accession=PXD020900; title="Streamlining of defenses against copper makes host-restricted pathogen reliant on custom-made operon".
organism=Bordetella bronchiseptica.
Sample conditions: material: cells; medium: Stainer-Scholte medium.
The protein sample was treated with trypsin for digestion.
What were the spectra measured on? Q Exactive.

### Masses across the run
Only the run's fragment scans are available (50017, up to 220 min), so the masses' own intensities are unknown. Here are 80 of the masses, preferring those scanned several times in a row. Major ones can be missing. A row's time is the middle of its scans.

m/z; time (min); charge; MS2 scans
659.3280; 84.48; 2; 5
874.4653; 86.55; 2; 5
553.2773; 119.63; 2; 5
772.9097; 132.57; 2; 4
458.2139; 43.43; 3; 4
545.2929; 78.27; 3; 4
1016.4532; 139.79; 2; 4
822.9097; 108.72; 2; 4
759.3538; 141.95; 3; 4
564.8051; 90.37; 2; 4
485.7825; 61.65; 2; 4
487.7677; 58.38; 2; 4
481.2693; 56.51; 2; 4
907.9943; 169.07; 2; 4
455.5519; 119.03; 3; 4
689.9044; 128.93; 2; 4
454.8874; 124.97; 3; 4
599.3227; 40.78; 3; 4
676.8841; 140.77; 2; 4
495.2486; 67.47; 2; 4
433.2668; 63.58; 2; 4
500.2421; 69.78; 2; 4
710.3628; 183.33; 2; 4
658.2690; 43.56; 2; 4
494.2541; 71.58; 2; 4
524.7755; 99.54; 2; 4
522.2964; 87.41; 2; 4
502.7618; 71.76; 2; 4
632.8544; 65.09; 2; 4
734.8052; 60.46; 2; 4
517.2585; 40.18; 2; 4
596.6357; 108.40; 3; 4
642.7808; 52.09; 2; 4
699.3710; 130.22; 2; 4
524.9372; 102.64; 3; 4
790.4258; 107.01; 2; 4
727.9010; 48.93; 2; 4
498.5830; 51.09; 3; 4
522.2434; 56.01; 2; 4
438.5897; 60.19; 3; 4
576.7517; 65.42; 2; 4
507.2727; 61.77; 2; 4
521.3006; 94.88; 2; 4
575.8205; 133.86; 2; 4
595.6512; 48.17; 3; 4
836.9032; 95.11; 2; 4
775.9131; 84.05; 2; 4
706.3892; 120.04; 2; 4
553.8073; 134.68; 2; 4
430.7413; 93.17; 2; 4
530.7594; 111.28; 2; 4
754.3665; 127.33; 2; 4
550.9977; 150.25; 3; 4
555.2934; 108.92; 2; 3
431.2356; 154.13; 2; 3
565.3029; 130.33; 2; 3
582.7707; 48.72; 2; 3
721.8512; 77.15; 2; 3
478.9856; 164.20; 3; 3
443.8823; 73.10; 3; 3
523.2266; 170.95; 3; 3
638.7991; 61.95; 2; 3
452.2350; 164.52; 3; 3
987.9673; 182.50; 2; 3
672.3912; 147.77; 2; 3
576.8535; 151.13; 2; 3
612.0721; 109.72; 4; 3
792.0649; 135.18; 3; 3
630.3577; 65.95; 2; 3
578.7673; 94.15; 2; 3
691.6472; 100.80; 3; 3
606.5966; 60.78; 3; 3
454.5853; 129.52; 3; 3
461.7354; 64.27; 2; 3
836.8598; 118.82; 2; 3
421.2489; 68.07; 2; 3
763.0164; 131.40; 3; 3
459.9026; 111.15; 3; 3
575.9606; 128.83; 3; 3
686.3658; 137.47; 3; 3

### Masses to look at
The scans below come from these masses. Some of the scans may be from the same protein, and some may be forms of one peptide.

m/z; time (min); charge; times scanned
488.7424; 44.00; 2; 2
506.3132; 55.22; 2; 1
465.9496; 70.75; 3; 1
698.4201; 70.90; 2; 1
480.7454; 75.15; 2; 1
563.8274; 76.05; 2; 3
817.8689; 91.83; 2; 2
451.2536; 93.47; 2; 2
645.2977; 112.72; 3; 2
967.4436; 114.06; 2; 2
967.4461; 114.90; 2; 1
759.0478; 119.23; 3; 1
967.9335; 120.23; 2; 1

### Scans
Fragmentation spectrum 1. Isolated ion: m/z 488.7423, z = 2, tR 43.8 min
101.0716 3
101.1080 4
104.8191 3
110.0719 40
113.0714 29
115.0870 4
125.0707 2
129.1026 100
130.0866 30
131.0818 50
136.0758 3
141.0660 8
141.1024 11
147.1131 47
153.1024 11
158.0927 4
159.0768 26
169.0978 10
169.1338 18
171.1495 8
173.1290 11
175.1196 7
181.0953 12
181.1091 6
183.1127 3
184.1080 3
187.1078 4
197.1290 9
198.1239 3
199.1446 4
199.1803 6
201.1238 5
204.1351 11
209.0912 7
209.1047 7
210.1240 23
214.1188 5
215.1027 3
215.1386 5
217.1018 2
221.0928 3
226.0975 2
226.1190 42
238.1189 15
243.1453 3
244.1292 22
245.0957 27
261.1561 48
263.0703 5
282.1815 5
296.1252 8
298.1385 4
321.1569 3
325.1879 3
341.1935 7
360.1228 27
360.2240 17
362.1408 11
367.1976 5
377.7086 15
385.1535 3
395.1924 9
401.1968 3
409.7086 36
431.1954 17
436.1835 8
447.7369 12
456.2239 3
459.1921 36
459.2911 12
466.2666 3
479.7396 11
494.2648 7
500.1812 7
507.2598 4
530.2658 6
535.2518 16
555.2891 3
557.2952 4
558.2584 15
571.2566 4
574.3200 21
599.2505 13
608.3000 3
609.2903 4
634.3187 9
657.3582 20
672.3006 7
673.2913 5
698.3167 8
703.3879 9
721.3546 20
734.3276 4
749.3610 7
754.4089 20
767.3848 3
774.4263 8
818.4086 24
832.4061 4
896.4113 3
Ranked matches:
1. GTPM[Oxidation]DVVNK: 99%
Source protein: Tripartite tricarboxylate transporter family receptor (L490_3873, A0ABR4RAC9)
Annotated peaks: y1-H2O 129.1026; a2 131.0818; y2 261.1561; y1 147.1131; PM[Oxidation]DV internal 459.1921; y7++ 409.7086; y1-NH3 130.0866; PM[Oxidation]D internal 360.1228; b2 159.0768; y7 818.4086; y2-NH3 244.1292; y5 574.3200; y6 721.3546; y6-CH4SO 657.3582; y7-CH4SO 754.4089; y3 360.2240; b3-H2O 238.1189; y7-CH4SO++ 377.7086; PM[Oxidation]DVV internal 558.2584; b6-H2O 599.2505; y4 459.2911; p-H2O++ 479.7396; M[Oxidation]DV internal 362.1408; b2-H2O 141.0660; b7-H2O 698.3167; b5-H2O 500.1812; PM[Oxidation]DVVN internal 672.3006; K immonium 101.1080; y5-NH3 557.2952; y2-H2O 243.1453; b4-H2O 385.1535; y7-NH3++ 401.1968

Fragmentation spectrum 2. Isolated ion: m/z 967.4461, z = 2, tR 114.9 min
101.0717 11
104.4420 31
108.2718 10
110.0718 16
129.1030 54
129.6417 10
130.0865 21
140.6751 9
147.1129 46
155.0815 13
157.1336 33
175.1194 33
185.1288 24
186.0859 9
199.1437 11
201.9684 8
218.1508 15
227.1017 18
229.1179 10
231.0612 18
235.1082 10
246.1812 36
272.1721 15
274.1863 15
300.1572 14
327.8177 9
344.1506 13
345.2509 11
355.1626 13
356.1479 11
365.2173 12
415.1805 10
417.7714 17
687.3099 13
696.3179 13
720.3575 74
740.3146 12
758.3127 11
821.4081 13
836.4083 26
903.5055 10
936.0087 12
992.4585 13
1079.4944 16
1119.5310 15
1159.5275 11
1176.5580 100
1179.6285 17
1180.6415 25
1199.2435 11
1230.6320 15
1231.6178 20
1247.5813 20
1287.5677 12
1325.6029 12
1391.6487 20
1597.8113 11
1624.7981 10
Ranked matches:
1. ALDDQGSAPSGNTPEEFAK: 99%
Source protein: Tripartite tricarboxylate transporter family receptor (L490_3873, A0ABR4RAC9)
Annotated peaks: y11 1176.5580; y6 720.3575; y1-H2O 129.1030; y1 147.1129; a2 157.1336; b2 185.1288; y1-NH3 130.0865; y12 1247.5813; y14 1391.6487; DD internal 231.0612; PE internal 227.1017; y10 1079.4944; y2 218.1508; b3 300.1572; y14-H2O++ 687.3099; y9 992.4585; y7 821.4081; y14++ 696.3179; b8-H2O 740.3146; y3 365.2173; y11-NH3 1159.5275; Q immonium 101.0717; PEE internal 356.1479; b4 415.1805; LD internal 229.1179; QG internal 186.0859

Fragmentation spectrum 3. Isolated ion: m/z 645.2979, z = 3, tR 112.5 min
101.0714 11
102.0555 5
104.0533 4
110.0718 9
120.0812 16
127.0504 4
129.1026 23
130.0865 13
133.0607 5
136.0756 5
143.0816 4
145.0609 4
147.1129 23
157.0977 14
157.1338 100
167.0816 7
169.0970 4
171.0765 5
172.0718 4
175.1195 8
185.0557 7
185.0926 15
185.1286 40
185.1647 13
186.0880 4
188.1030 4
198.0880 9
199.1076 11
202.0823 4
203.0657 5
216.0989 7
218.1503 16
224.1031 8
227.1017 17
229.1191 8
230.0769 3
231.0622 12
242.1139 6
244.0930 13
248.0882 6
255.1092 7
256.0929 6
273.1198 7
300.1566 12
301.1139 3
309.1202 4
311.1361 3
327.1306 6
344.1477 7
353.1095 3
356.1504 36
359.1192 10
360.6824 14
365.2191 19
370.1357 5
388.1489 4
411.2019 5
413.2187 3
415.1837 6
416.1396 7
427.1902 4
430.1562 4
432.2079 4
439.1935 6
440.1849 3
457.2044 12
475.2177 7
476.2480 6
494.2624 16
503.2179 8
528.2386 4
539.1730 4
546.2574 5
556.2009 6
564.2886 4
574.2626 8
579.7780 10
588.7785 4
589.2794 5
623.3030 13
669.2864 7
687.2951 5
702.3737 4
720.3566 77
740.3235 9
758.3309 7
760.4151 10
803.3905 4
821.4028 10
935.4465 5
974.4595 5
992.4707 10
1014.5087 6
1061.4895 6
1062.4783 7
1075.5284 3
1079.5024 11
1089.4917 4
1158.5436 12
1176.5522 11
Same neutral mass as scan 2, at another charge, but 2 min earlier. The peaks in common include that scan's y1, y2, y3, y6, y7, y9, y10 and y11.
Ranked matches:
1. ALDDQGSAPSGNTPEEFAK: 99%
Source protein: Tripartite tricarboxylate transporter family receptor (L490_3873, A0ABR4RAC9)
Annotated peaks: a2 157.1338; y6 720.3566; b2 185.1286; y1-H2O 129.1026; y1 147.1129; y3 365.2191; PE internal 227.1017; F immonium 120.0812; y2 218.1503; y4 494.2624; PS internal 185.0926; PS-CO internal 157.0977; y6++ 360.6824; y1-NH3 130.0865; DQ internal 244.0930; y5 623.3030; PSGNT internal 457.2044; y11-H2O 1158.5436; DD internal 231.0622; b3 300.1566; Q immonium 101.0714; y10 1079.5024; TP internal 199.1076; y11 1176.5522; y7 821.4028; y11-H2O++ 579.7780; DDQ internal 359.1192; y9 992.4707; b8-H2O 740.3235; NT-H2O internal 198.0880; LD internal 229.1191; PEEF internal 503.2179; PSG-H2O internal 224.1031; b8 758.3309; QGS internal 273.1198; y10-NH3 1062.4783; NT internal 216.0989; QGS-H2O internal 255.1092; PS-H2O internal 167.0816; DDQG internal 416.1396; b7-H2O 669.2864; LDD internal 344.1477; b4 415.1837; y10-H2O 1061.4895; y4-H2O 476.2480; PSG internal 242.1139; y7++ 411.2019; y9-H2O 974.4595; y11++ isotope 589.2794; b7 687.2951; y8 935.4465; DD-CO internal 203.0657; E immonium 102.0555; GN internal 172.0718; GS internal 145.0609; DQGS internal 388.1489; QG internal 186.0880; GS-H2O internal 127.0504; y11++ 588.7785; y7-H2O 803.3905; NT-CO internal 188.1030; AP internal 169.0970; DQG internal 301.1139

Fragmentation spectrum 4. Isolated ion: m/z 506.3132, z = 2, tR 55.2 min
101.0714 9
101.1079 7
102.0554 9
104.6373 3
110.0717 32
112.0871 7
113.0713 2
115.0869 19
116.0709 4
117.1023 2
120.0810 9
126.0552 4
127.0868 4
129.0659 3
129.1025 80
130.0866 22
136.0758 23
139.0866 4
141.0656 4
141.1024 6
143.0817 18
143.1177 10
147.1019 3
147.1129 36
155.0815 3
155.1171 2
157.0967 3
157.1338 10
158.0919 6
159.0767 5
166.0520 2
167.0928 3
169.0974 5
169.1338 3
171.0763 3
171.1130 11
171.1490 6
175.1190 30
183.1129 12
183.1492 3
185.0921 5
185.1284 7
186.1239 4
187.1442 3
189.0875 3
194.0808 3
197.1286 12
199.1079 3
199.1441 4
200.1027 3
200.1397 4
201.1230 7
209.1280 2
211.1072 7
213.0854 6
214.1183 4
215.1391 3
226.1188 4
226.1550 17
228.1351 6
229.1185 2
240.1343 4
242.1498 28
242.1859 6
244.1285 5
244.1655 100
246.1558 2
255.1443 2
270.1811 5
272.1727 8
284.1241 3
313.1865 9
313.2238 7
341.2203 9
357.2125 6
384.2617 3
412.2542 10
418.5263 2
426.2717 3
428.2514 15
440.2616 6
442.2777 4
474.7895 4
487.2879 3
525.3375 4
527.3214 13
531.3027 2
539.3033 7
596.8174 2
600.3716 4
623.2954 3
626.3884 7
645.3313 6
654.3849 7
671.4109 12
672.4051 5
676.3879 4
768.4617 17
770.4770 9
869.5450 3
Ranked matches:
1. AAVVALKDPK: 99%
Source protein: Tripartite tricarboxylate transporter family receptor (L490_3873, A0ABR4RAC9)
Annotated peaks: y2 244.1655; y1-H2O 129.1025; y1 147.1129; b3 242.1498; y1-NH3 130.0866; a2 115.0869; b2 143.0817; y2-H2O 226.1550; b8 768.4617; ALKD internal 428.2514; y6 671.4109; b5 412.2542; b4 341.2203; y7 770.4770; y6-NH3 654.3849; K immonium 101.1079; a4 313.2238; LKD internal 357.2125; AVV internal 270.1811; y5 600.3716; b6 525.3375; y4 487.2879; a5 384.2617; y8 869.5450; y8-H2O++ 426.2717

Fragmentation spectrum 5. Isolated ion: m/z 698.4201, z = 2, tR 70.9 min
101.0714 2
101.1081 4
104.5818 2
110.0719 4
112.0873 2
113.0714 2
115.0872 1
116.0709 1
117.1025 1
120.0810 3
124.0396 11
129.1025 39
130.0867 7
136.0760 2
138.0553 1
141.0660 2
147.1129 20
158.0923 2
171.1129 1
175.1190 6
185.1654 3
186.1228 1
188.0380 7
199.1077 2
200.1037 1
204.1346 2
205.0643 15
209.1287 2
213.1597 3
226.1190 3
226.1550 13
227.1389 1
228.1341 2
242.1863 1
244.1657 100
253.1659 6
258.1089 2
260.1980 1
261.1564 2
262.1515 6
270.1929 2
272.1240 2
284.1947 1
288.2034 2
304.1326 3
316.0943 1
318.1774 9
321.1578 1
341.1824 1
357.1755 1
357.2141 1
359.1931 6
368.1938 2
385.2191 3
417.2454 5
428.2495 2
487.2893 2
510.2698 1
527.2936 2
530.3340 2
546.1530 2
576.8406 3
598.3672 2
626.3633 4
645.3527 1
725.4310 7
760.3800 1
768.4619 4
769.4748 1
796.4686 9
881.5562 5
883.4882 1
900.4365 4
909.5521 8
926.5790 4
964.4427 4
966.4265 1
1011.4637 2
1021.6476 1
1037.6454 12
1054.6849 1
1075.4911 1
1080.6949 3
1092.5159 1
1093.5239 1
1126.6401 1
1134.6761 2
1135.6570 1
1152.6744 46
Relative to scan 4, this peptide measures about 384.21 Da heavier. Recurring here: that scan's y1, y2 and y4. Shifted by that mass: scan 4's b2 to 527.2936 (b5 here), b3 to 626.3633 (b6 here), b4 to 725.4310 (b7 here), b5 to 796.4686 (b8 here), b6 to 909.5521 (b9 here).
Ranked matches:
1. LRDAAVVALKDPK: 99%
Source protein: Tripartite tricarboxylate transporter family receptor (L490_3873, A0ABR4RAC9)
Annotated peaks: y2 244.1657; b11 1152.6744; y1-H2O 129.1025; y1 147.1129; y2-H2O 226.1550; b10 1037.6454; b8 796.4686; b9 909.5521; b7 725.4310; y1-NH3 130.0867; b2-NH3 253.1659; y3 359.1931; a9 881.5562; b6 626.3633; K immonium 101.1081; b11++ 576.8406; b3 385.2191; ALKD internal 428.2495; y4 487.2893; b3-NH3 368.1938; b2 270.1929; R-NH3 immonium 112.0873; DAA internal 258.1089; b5 527.2936; a6 598.3672; LK internal 242.1863; b11-NH3 1135.6570; y11 1126.6401; y3-H2O 341.1824; y2-NH3 227.1389; AV internal 171.1129; b5-NH3 510.2698; VAL internal 284.1947; DAAV internal 357.1755; LKD internal 357.2141
Probable co-eluting peptide: GM[Oxidation]VQGM[Oxidation]DDIVGGGK/2 at m/z 698.32, with y2 204.1346; b2 205.0643; y3 261.1564; b3 304.1326; y4 318.1774; y5 417.2454; y6 530.3340; y7 645.3527; y8 760.3800; y10 964.4427

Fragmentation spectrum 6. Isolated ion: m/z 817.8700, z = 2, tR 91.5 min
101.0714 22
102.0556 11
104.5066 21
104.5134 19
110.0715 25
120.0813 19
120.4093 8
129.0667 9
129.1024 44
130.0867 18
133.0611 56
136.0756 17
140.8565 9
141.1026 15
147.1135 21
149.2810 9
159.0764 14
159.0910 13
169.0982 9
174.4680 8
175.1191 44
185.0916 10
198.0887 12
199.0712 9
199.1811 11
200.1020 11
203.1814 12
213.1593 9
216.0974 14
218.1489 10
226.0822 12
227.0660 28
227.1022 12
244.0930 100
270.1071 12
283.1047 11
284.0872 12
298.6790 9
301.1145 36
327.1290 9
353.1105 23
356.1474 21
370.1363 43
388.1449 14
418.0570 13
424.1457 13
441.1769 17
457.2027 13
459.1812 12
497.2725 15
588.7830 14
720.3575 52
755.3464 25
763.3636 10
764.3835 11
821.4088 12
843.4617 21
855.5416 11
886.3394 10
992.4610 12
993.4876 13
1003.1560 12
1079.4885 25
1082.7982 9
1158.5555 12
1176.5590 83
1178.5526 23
Relative to scan 3, this peptide measures about 299.15 Da lighter. The peaks in common include scan 3's y1, y2, y6, y7, y9, y10, y11 and y11++. Moved by the same mass: that scan's b7 to 388.1449 (b4 here), b8 to 459.1812 (b5 here).
Ranked matches:
1. DQGSAPSGNTPEEFAK: 99%
Source protein: Tripartite tricarboxylate transporter family receptor (L490_3873, A0ABR4RAC9)
Annotated peaks: b2 244.0930; y11 1176.5590; y6 720.3575; y1-H2O 129.1024; b4-H2O 370.1363; b3 301.1145; b2-NH3 227.0660; y10 1079.4885; Q immonium 101.0714; y1 147.1135; PEE internal 356.1474; F immonium 120.0813; y1-NH3 130.0867; b5-H2O 441.1769; AP-CO internal 141.1026; y11++ 588.7830; b4 388.1449; a2 216.0974; SA internal 159.0764; PSGNT internal 457.2027; b3-NH3 284.0872; y7 821.4088; b5 459.1812; y11-H2O 1158.5555; PE internal 227.1022; b2-H2O 226.0822; y9 992.4610; E immonium 102.0556; b3-H2O 283.1047; y2 218.1489; PS internal 185.0916; AP internal 169.0982

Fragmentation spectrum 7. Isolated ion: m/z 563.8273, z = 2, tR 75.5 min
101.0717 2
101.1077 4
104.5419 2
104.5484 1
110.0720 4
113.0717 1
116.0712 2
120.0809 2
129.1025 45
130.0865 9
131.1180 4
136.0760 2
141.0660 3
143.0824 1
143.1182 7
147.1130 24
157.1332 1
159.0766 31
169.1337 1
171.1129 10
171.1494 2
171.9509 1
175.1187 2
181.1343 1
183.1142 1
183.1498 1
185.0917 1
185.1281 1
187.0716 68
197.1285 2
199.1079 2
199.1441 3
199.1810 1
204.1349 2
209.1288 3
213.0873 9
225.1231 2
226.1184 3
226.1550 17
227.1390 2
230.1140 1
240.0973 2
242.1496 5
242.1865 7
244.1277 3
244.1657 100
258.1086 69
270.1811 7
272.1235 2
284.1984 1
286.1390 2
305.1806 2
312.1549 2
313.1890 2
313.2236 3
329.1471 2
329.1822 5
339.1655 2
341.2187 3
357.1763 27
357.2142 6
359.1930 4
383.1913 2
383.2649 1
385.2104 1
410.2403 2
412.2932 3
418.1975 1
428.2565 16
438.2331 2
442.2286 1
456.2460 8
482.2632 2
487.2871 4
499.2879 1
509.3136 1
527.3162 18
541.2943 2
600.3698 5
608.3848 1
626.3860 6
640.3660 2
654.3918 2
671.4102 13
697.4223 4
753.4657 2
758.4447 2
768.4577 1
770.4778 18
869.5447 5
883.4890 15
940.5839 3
Compared with scan 4, this peptide measures about 115.03 Da heavier. Shared peaks include that scan's y1, y2, y4, y5, y6, y7 and y8. Moved by the same mass: scan 4's b2 to 258.1086 (b3 here), b3 to 357.1763 (b4 here), b4 to 456.2460 (b5 here), b6 to 640.3660 (b7 here), b8 to 883.4890 (b9 here).
Ranked matches:
1. DAAVVALKDPK: 99%
Source protein: Tripartite tricarboxylate transporter family receptor (L490_3873, A0ABR4RAC9)
Annotated peaks: y2 244.1657; b3 258.1086; b2 187.0716; y1-H2O 129.1025; a2 159.0766; b4 357.1763; y1 147.1130; y7 770.4778; y2-H2O 226.1550; b9 883.4890; y6 671.4102; AV internal 171.1129; DP internal 213.0873; y1-NH3 130.0865; b5 456.2460; AVV internal 270.1811; AV-CO internal 143.1182; LK internal 242.1865; LKD internal 357.2142; y8 869.5447; y5 600.3698; AAV internal 242.1496; a4 329.1822; y3 359.1930; y4 487.2871; K immonium 101.1077; VV internal 199.1441; AAVV internal 341.2187; ALK internal 313.2236; y9 940.5839; VALK internal 412.2932; KD internal 244.1277; VV-CO internal 171.1494; b10-NH3++ 482.2632; b3-H2O 240.0973; y2-NH3 227.1390; b7 640.3660; b4-H2O 339.1655; b5-H2O 438.2331; a3 230.1140; DP-CO internal 185.0917; VVAL internal 383.2649; AA internal 143.0824; AL-CO internal 157.1332; VAL internal 284.1984; b8 768.4577; AL internal 185.1281

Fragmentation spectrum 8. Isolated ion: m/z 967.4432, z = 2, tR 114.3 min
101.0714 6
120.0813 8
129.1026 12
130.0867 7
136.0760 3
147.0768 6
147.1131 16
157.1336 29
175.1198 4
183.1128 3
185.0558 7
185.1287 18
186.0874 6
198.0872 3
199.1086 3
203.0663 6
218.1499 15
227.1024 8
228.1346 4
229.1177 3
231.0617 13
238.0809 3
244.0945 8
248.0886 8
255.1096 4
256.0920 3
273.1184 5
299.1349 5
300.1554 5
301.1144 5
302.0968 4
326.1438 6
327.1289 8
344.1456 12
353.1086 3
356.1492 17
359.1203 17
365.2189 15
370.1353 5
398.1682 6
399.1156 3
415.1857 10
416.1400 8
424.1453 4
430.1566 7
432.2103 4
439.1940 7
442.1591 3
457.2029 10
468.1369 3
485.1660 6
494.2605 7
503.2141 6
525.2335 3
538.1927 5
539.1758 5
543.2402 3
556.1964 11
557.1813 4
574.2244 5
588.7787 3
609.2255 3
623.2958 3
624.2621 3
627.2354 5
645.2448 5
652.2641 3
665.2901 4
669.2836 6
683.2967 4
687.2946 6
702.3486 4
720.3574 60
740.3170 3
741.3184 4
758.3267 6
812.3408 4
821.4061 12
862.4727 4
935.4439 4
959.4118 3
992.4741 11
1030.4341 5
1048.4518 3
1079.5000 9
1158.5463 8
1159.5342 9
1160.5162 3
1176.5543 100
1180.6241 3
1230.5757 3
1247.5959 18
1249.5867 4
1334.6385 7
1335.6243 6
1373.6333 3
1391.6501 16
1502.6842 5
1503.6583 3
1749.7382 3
The same neutral mass as scan 3, in a different charge state, but 2 min later. Shared peaks include that scan's y5, y6, y7, y8, y9, y10, y11 and y11++.
Ranked matches:
1. ALDDQGSAPSGNTPEEFAK: 99%
Source protein: Tripartite tricarboxylate transporter family receptor (L490_3873, A0ABR4RAC9)
Annotated peaks: y11 1176.5543; y6 720.3574; a2 157.1336; y12 1247.5959; b2 185.1287; DDQ internal 359.1203; y14 1391.6501; y1 147.1131; y3 365.2189; y2 218.1499; DD internal 231.0617; LDD internal 344.1456; y1-H2O 129.1026; y7 821.4061; y9 992.4741; PSGNT internal 457.2029; b4 415.1857; y11-NH3 1159.5342; y10 1079.5000; y11-H2O 1158.5463; PE internal 227.1024; DDQG internal 416.1400; F immonium 120.0813; DQ internal 244.0945; y4 494.2605; y13 1334.6385; y1-NH3 130.0867; QG internal 186.0874; b8 758.3267; PEEF internal 503.2141; DD-CO internal 203.0663; b7-H2O 669.2836; Q immonium 101.0714; b7 687.2946; b3 300.1554; DQG internal 301.1144; QGS internal 273.1184; y15-NH3 1502.6842; y6-H2O 702.3486; QGS-H2O internal 255.1096; y8 935.4439; y5 623.2958; LD internal 229.1177; y12-NH3 1230.5757; b8-H2O 740.3170; b5 543.2402; TP internal 199.1086; b5-H2O 525.2335; y14-H2O 1373.6333; y11++ 588.7787; y17 1749.7382

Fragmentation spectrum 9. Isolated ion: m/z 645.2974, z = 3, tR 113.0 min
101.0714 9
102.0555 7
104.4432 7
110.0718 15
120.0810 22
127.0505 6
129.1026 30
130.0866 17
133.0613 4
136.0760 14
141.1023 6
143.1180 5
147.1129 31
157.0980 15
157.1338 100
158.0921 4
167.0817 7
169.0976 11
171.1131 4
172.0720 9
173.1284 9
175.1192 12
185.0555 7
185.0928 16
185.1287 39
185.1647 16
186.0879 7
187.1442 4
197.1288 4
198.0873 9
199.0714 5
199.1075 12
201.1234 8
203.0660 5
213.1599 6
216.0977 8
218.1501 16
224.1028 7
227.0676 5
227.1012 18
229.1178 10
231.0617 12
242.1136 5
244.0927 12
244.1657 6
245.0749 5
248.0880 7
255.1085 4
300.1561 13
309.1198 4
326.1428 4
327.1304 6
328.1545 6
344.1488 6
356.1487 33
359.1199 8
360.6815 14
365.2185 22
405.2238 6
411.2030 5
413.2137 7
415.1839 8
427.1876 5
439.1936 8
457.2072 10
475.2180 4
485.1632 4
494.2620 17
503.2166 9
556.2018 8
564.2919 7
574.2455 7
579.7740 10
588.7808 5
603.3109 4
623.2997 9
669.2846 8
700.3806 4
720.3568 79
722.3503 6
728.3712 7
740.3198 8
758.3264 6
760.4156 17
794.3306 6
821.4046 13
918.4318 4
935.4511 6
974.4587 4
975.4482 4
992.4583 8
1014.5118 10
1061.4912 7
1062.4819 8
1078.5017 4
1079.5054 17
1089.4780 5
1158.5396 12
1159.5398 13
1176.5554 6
Same neutral mass as scan 8, at another charge. Recurring here: scan 8's y4, y5, y6, y7, y8, y10, y11 and y11++.
Ranked matches:
1. ALDDQGSAPSGNTPEEFAK: 99%
Source protein: Tripartite tricarboxylate transporter family receptor (L490_3873, A0ABR4RAC9)
Annotated peaks: a2 157.1338; y6 720.3568; b2 185.1287; y1 147.1129; y1-H2O 129.1026; y3 365.2185; F immonium 120.0810; PE internal 227.1012; y1-NH3 130.0866; y10 1079.5054; y4 494.2620; PS internal 185.0928; y2 218.1501; PS-CO internal 157.0980; y6++ 360.6815; b3 300.1561; y7 821.4046; y11-H2O isotope 1159.5398; TP internal 199.1075; y11-H2O 1158.5396; DD internal 231.0617; DQ internal 244.0927; AP internal 169.0976; y11-H2O++ 579.7740; LD internal 229.1178; PSGNT internal 457.2072; PEEF internal 503.2166; Q immonium 101.0714; NT-H2O internal 198.0873; y5 623.2997; GN internal 172.0720; y10-NH3 1062.4819; b4 415.1839; b7-H2O 669.2846; y2-NH3 201.1234; b8-H2O 740.3198; DDQ internal 359.1199; NT internal 216.0977; E immonium 102.0555; y10-H2O 1061.4912; PS-H2O internal 167.0817; PSG-H2O internal 224.1028; QG internal 186.0879; y11 1176.5554; b8 758.3264; y8 935.4511; AP-CO internal 141.1023; DD-CO internal 203.0660; y11++ 588.7808; PSG internal 242.1136; y7++ 411.2030; TP-CO internal 171.1131; y9-H2O 974.4587; QG-CO internal 158.0921; y9-NH3 975.4482

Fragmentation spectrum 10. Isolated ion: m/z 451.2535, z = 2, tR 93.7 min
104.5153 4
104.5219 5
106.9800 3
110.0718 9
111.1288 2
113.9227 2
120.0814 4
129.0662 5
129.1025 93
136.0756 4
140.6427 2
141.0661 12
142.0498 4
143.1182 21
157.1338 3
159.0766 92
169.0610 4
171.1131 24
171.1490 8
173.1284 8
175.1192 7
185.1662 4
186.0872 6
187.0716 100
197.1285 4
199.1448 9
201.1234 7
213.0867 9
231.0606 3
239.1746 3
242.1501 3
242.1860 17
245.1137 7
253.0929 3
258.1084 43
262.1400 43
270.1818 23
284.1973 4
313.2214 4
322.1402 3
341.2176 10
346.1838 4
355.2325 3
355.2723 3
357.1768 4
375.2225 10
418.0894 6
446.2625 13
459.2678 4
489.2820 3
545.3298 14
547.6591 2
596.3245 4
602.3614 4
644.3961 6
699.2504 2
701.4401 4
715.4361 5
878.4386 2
Relative to scan 7, this peptide measures about 225.15 Da lighter. Shared peaks include scan 7's b2, b3 and b4. Moved by the same mass: scan 7's y4 to 262.1400 (y2 here), y5 to 375.2225 (y3 here), y6 to 446.2625 (y4 here), y7 to 545.3298 (y5 here), y8 to 644.3961 (y6 here).
Ranked matches:
1. DAAVVALKD: 99%
Source protein: Tripartite tricarboxylate transporter family receptor (L490_3873, A0ABR4RAC9)
Annotated peaks: b2 187.0716; a2 159.0766; b3 258.1084; y2 262.1400; AV internal 171.1131; AVV internal 270.1818; AV-CO internal 143.1182; LK internal 242.1860; y5 545.3298; y4 446.2625; AAVV internal 341.2176; y3 375.2225; VV internal 199.1448; VV-CO internal 171.1490; y2-NH3 245.1137; y6 644.3961; y7 715.4361; ALK internal 313.2214; b4 357.1768; b2-H2O 169.0610; VAL internal 284.1973; AAV internal 242.1501

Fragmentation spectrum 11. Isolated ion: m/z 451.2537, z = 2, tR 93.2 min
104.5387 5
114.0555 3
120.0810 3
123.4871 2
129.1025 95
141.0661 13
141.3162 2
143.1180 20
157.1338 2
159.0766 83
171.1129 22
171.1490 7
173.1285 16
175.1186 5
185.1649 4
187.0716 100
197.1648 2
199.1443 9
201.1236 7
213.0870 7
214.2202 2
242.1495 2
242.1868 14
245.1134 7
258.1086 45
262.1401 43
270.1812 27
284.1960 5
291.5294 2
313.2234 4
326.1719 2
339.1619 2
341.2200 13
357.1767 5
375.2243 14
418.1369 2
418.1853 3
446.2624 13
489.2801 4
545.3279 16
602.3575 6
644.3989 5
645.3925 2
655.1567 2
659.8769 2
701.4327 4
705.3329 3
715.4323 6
Same precursor as scan 10. Recurring here: that scan's b3, b4, y2, y3, y4, y5, y6 and y7.
Ranked matches:
1. DAAVVALKD: 99%
Source protein: Tripartite tricarboxylate transporter family receptor (L490_3873, A0ABR4RAC9)
Annotated peaks: b2 187.0716; a2 159.0766; b3 258.1086; y2 262.1401; AVV internal 270.1812; AV internal 171.1129; AV-CO internal 143.1180; y5 545.3279; LK internal 242.1868; y3 375.2243; y4 446.2624; AAVV internal 341.2200; VV internal 199.1443; VV-CO internal 171.1490; y2-NH3 245.1134; y7 715.4323; VAL internal 284.1960; b4 357.1767; y6 644.3989; ALK internal 313.2234; AAV internal 242.1495

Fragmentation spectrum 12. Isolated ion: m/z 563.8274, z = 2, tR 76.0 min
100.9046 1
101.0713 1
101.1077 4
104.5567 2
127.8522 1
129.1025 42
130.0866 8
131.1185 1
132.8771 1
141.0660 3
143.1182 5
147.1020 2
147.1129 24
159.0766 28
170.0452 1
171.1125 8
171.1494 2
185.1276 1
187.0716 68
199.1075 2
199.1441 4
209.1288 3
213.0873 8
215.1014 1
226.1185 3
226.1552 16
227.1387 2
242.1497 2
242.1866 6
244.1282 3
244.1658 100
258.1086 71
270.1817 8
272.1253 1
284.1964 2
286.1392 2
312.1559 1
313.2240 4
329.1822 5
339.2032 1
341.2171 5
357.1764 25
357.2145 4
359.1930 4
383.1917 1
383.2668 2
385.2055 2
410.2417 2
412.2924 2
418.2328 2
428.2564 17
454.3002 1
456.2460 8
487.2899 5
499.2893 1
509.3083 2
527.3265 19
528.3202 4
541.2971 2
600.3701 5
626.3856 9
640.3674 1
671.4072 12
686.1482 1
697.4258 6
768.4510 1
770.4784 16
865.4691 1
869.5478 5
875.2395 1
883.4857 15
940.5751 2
Same precursor as scan 7. Recurring here: scan 7's y2, y3, y4, y5, y6, y7, y8 and y9.
Ranked matches:
1. DAAVVALKDPK: 99%
Source protein: Tripartite tricarboxylate transporter family receptor (L490_3873, A0ABR4RAC9)
Annotated peaks: y2 244.1658; b3 258.1086; b2 187.0716; y1-H2O 129.1025; a2 159.0766; b4 357.1764; y1 147.1129; y7 770.4784; y2-H2O 226.1552; b9 883.4857; y6 671.4072; b5 456.2460; AV internal 171.1125; y1-NH3 130.0866; DP internal 213.0873; AVV internal 270.1817; LK internal 242.1866; y4 487.2899; AV-CO internal 143.1182; a4 329.1822; AAVV internal 341.2171; y5 600.3701; y8 869.5478; LKD internal 357.2145; VV internal 199.1441; K immonium 101.1077; y3 359.1930; ALK internal 313.2240; KD internal 244.1282; VV-CO internal 171.1494; AAV internal 242.1497; y2-NH3 227.1387; VAL internal 284.1964; VALK internal 412.2924; VVAL internal 383.2668; y9 940.5751; b7 640.3674; AL internal 185.1276

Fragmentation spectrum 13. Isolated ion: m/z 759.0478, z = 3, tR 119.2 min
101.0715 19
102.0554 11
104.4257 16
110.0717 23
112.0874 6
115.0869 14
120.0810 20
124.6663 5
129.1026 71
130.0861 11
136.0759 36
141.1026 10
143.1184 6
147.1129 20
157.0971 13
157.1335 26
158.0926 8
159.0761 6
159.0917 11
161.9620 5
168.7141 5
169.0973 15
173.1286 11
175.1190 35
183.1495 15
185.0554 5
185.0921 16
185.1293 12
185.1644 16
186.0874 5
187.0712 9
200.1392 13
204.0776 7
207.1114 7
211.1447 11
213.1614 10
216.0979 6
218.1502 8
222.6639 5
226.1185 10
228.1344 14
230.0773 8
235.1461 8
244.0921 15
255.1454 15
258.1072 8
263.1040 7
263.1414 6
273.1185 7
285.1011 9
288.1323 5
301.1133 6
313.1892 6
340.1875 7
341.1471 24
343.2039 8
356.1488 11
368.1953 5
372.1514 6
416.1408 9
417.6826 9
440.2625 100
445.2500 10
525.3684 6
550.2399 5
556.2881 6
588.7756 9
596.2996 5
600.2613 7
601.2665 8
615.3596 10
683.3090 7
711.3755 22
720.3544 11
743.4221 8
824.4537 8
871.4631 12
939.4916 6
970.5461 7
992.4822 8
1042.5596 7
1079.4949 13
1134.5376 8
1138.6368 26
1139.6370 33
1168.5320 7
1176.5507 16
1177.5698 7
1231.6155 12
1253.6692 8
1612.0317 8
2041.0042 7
Ranked matches:
1. VIKALDDQGSAPSGNTPEEFAK picked at isotope +1: 90%
Source protein: Tripartite tricarboxylate transporter family receptor (L490_3873, A0ABR4RAC9)
Annotated peaks: y1-H2O 129.1026; y1 147.1129; F immonium 120.0810; Q immonium 101.0715; a2 185.1644; y11 1176.5507; y2-H2O 200.1392; y10 1079.4949; y6 720.3544; E immonium 102.0554; y1-NH3 130.0861; b2 213.1614; y11++ 588.7756; y9 992.4822; y2 218.1502; b5 525.3684

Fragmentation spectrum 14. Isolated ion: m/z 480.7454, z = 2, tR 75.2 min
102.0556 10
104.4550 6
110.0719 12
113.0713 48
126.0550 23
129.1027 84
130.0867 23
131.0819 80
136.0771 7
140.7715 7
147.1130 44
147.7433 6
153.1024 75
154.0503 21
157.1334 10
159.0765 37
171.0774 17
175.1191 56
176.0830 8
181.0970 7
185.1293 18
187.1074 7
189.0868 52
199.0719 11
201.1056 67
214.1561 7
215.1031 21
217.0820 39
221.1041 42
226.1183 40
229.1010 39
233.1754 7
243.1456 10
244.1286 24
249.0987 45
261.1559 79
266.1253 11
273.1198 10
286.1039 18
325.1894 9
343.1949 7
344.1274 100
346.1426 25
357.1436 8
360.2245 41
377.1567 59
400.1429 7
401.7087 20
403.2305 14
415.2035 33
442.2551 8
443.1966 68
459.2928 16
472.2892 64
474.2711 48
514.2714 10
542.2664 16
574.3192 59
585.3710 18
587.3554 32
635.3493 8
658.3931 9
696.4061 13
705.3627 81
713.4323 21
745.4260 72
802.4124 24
Relative to scan 1, the neutral mass is about 15.99 Da lighter. The peaks in common include that scan's b2, y1, y2, y3, y4 and y5. Moved by the same mass, divided by the ion's charge: that scan's y6 to 705.3627, y7 to 802.4124, y7++ to 401.7087.
Ranked matches:
1. GTPMDVVNK: 99%
Source protein: Tripartite tricarboxylate transporter family receptor (L490_3873, A0ABR4RAC9)
Annotated peaks: PMD internal 344.1274; y1-H2O 129.1027; y6 705.3627; a2 131.0819; y2 261.1559; PMDV internal 443.1966; y5 574.3192; y1 147.1130; y3 360.2245; b2 159.0765; MDV internal 346.1426; y7 802.4124; y2-NH3 244.1286; y1-NH3 130.0867; y7++ 401.7087; y4 459.2928; PMDVV internal 542.2664; y2-H2O 243.1456; y3-NH3 343.1949
Probable co-eluting peptide: SESALALDR/2 at m/z 481.25, with y1 175.1191; b2 217.0820; y3 403.2305; y4 474.2711; y5 587.3554; y6 658.3931; y7 745.4260

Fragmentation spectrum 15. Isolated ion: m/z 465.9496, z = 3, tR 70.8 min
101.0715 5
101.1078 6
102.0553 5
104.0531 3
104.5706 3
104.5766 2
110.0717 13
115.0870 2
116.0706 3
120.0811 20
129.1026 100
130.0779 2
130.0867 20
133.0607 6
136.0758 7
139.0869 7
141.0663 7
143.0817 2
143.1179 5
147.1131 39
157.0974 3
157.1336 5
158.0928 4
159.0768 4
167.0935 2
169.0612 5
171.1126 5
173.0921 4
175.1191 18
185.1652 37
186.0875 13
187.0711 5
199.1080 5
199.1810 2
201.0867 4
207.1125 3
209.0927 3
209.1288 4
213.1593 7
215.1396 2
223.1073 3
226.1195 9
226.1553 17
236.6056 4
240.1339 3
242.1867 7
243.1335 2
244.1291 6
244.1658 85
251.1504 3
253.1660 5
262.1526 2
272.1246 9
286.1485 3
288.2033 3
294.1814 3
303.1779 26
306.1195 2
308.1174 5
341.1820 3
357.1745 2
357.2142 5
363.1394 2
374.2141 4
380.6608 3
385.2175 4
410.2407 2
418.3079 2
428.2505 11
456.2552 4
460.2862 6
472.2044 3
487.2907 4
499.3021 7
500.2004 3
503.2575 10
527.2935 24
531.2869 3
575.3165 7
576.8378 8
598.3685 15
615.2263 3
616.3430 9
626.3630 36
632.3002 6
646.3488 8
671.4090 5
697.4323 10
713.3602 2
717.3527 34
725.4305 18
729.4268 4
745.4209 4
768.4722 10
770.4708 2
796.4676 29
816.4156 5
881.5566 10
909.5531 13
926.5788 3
The same neutral mass as scan 5, at another charge and at about the same time. Shared peaks include scan 5's b6, b7, b8, b9, b11++, y1, y2 and y4.
Ranked matches:
1. LRDAAVVALKDPK: 99%
Source protein: Tripartite tricarboxylate transporter family receptor (L490_3873, A0ABR4RAC9)
Annotated peaks: y1-H2O 129.1026; y2 244.1658; y1 147.1131; b6 626.3630; b8 796.4676; b5 527.2935; y1-NH3 130.0867; b7 725.4305; y2-H2O 226.1553; a6 598.3685; b9 909.5531; ALKD internal 428.2505; a9 881.5566; a8 768.4722; a7 697.4323; b11++ 576.8378; a5 499.3021; K immonium 101.1078; LKD internal 357.2142; y6 671.4090; b2-NH3 253.1660; b4 456.2552; y4 487.2907; b3 385.2175; y3-H2O 341.1820; DAAV internal 357.1745; y7 770.4708

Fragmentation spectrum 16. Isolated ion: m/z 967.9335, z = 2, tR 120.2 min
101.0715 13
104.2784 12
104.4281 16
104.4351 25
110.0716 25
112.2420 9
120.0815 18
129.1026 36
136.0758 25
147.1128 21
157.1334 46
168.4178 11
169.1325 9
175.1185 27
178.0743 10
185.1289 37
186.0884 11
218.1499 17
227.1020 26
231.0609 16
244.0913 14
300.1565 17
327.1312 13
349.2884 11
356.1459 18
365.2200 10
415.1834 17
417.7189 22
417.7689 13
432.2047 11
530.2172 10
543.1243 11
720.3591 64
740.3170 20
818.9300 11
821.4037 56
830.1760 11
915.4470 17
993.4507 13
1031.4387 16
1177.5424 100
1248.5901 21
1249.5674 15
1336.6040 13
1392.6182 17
Relative to scan 2, the neutral mass is about 0.97 Da heavier. Shared peaks include that scan's b2, b3, b4, y1, y2, y3, y6 and y7. Moved by the same mass: scan 2's y9 to 993.4507, y11 to 1177.5424, y14 to 1392.6182.
Ranked matches:
1. ALDDQGSAPSGN[Deamidated]TPEEFAK: 98%
Source protein: Tripartite tricarboxylate transporter family receptor (L490_3873, A0ABR4RAC9)
Annotated peaks: y11 1177.5424; y6 720.3591; y7 821.4037; a2 157.1334; b2 185.1289; y1-H2O 129.1026; PE internal 227.1020; y1 147.1128; y12 1248.5901; b8-H2O 740.3170; F immonium 120.0815; PEE internal 356.1459; y14 1392.6182; b4 415.1834; b3 300.1565; y2 218.1499; DD internal 231.0609; DQ internal 244.0913; Q immonium 101.0715; y9 993.4507; QG internal 186.0884; y3 365.2200

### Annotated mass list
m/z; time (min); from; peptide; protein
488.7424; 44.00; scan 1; GTPM[Oxidation]DVVNK; Tripartite tricarboxylate transporter family receptor (A0ABR4RAC9)
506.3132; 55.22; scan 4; AAVVALKDPK; Tripartite tricarboxylate transporter family receptor (A0ABR4RAC9)
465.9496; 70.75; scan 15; LRDAAVVALKDPK; Tripartite tricarboxylate transporter family receptor (A0ABR4RAC9)
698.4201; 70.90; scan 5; LRDAAVVALKDPK; Tripartite tricarboxylate transporter family receptor (A0ABR4RAC9)
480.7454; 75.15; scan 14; GTPMDVVNK; Tripartite tricarboxylate transporter family receptor (A0ABR4RAC9)
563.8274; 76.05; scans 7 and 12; DAAVVALKDPK; Tripartite tricarboxylate transporter family receptor (A0ABR4RAC9)
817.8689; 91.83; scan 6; DQGSAPSGNTPEEFAK; Tripartite tricarboxylate transporter family receptor (A0ABR4RAC9)
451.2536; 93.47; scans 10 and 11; DAAVVALKD; Tripartite tricarboxylate transporter family receptor (A0ABR4RAC9)
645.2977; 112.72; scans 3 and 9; ALDDQGSAPSGNTPEEFAK; Tripartite tricarboxylate transporter family receptor (A0ABR4RAC9)
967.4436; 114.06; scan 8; ALDDQGSAPSGNTPEEFAK; Tripartite tricarboxylate transporter family receptor (A0ABR4RAC9)
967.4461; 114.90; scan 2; ALDDQGSAPSGNTPEEFAK; Tripartite tricarboxylate transporter family receptor (A0ABR4RAC9)
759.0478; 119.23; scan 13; VIKALDDQGSAPSGNTPEEFAK picked at isotope +1; Tripartite tricarboxylate transporter family receptor (A0ABR4RAC9)
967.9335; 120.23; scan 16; ALDDQGSAPSGN[Deamidated]TPEEFAK; Tripartite tricarboxylate transporter family receptor (A0ABR4RAC9)

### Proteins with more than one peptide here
- Scans 1, 2, 3, 4, 5, 6, 7, 8, 9, 10, 11, 12, 13, 14, 15 and 16: 8 peptides of Tripartite tricarboxylate transporter family receptor (L490_3873, A0ABR4RAC9). These scans cover residues 263-306 of its 327 residues.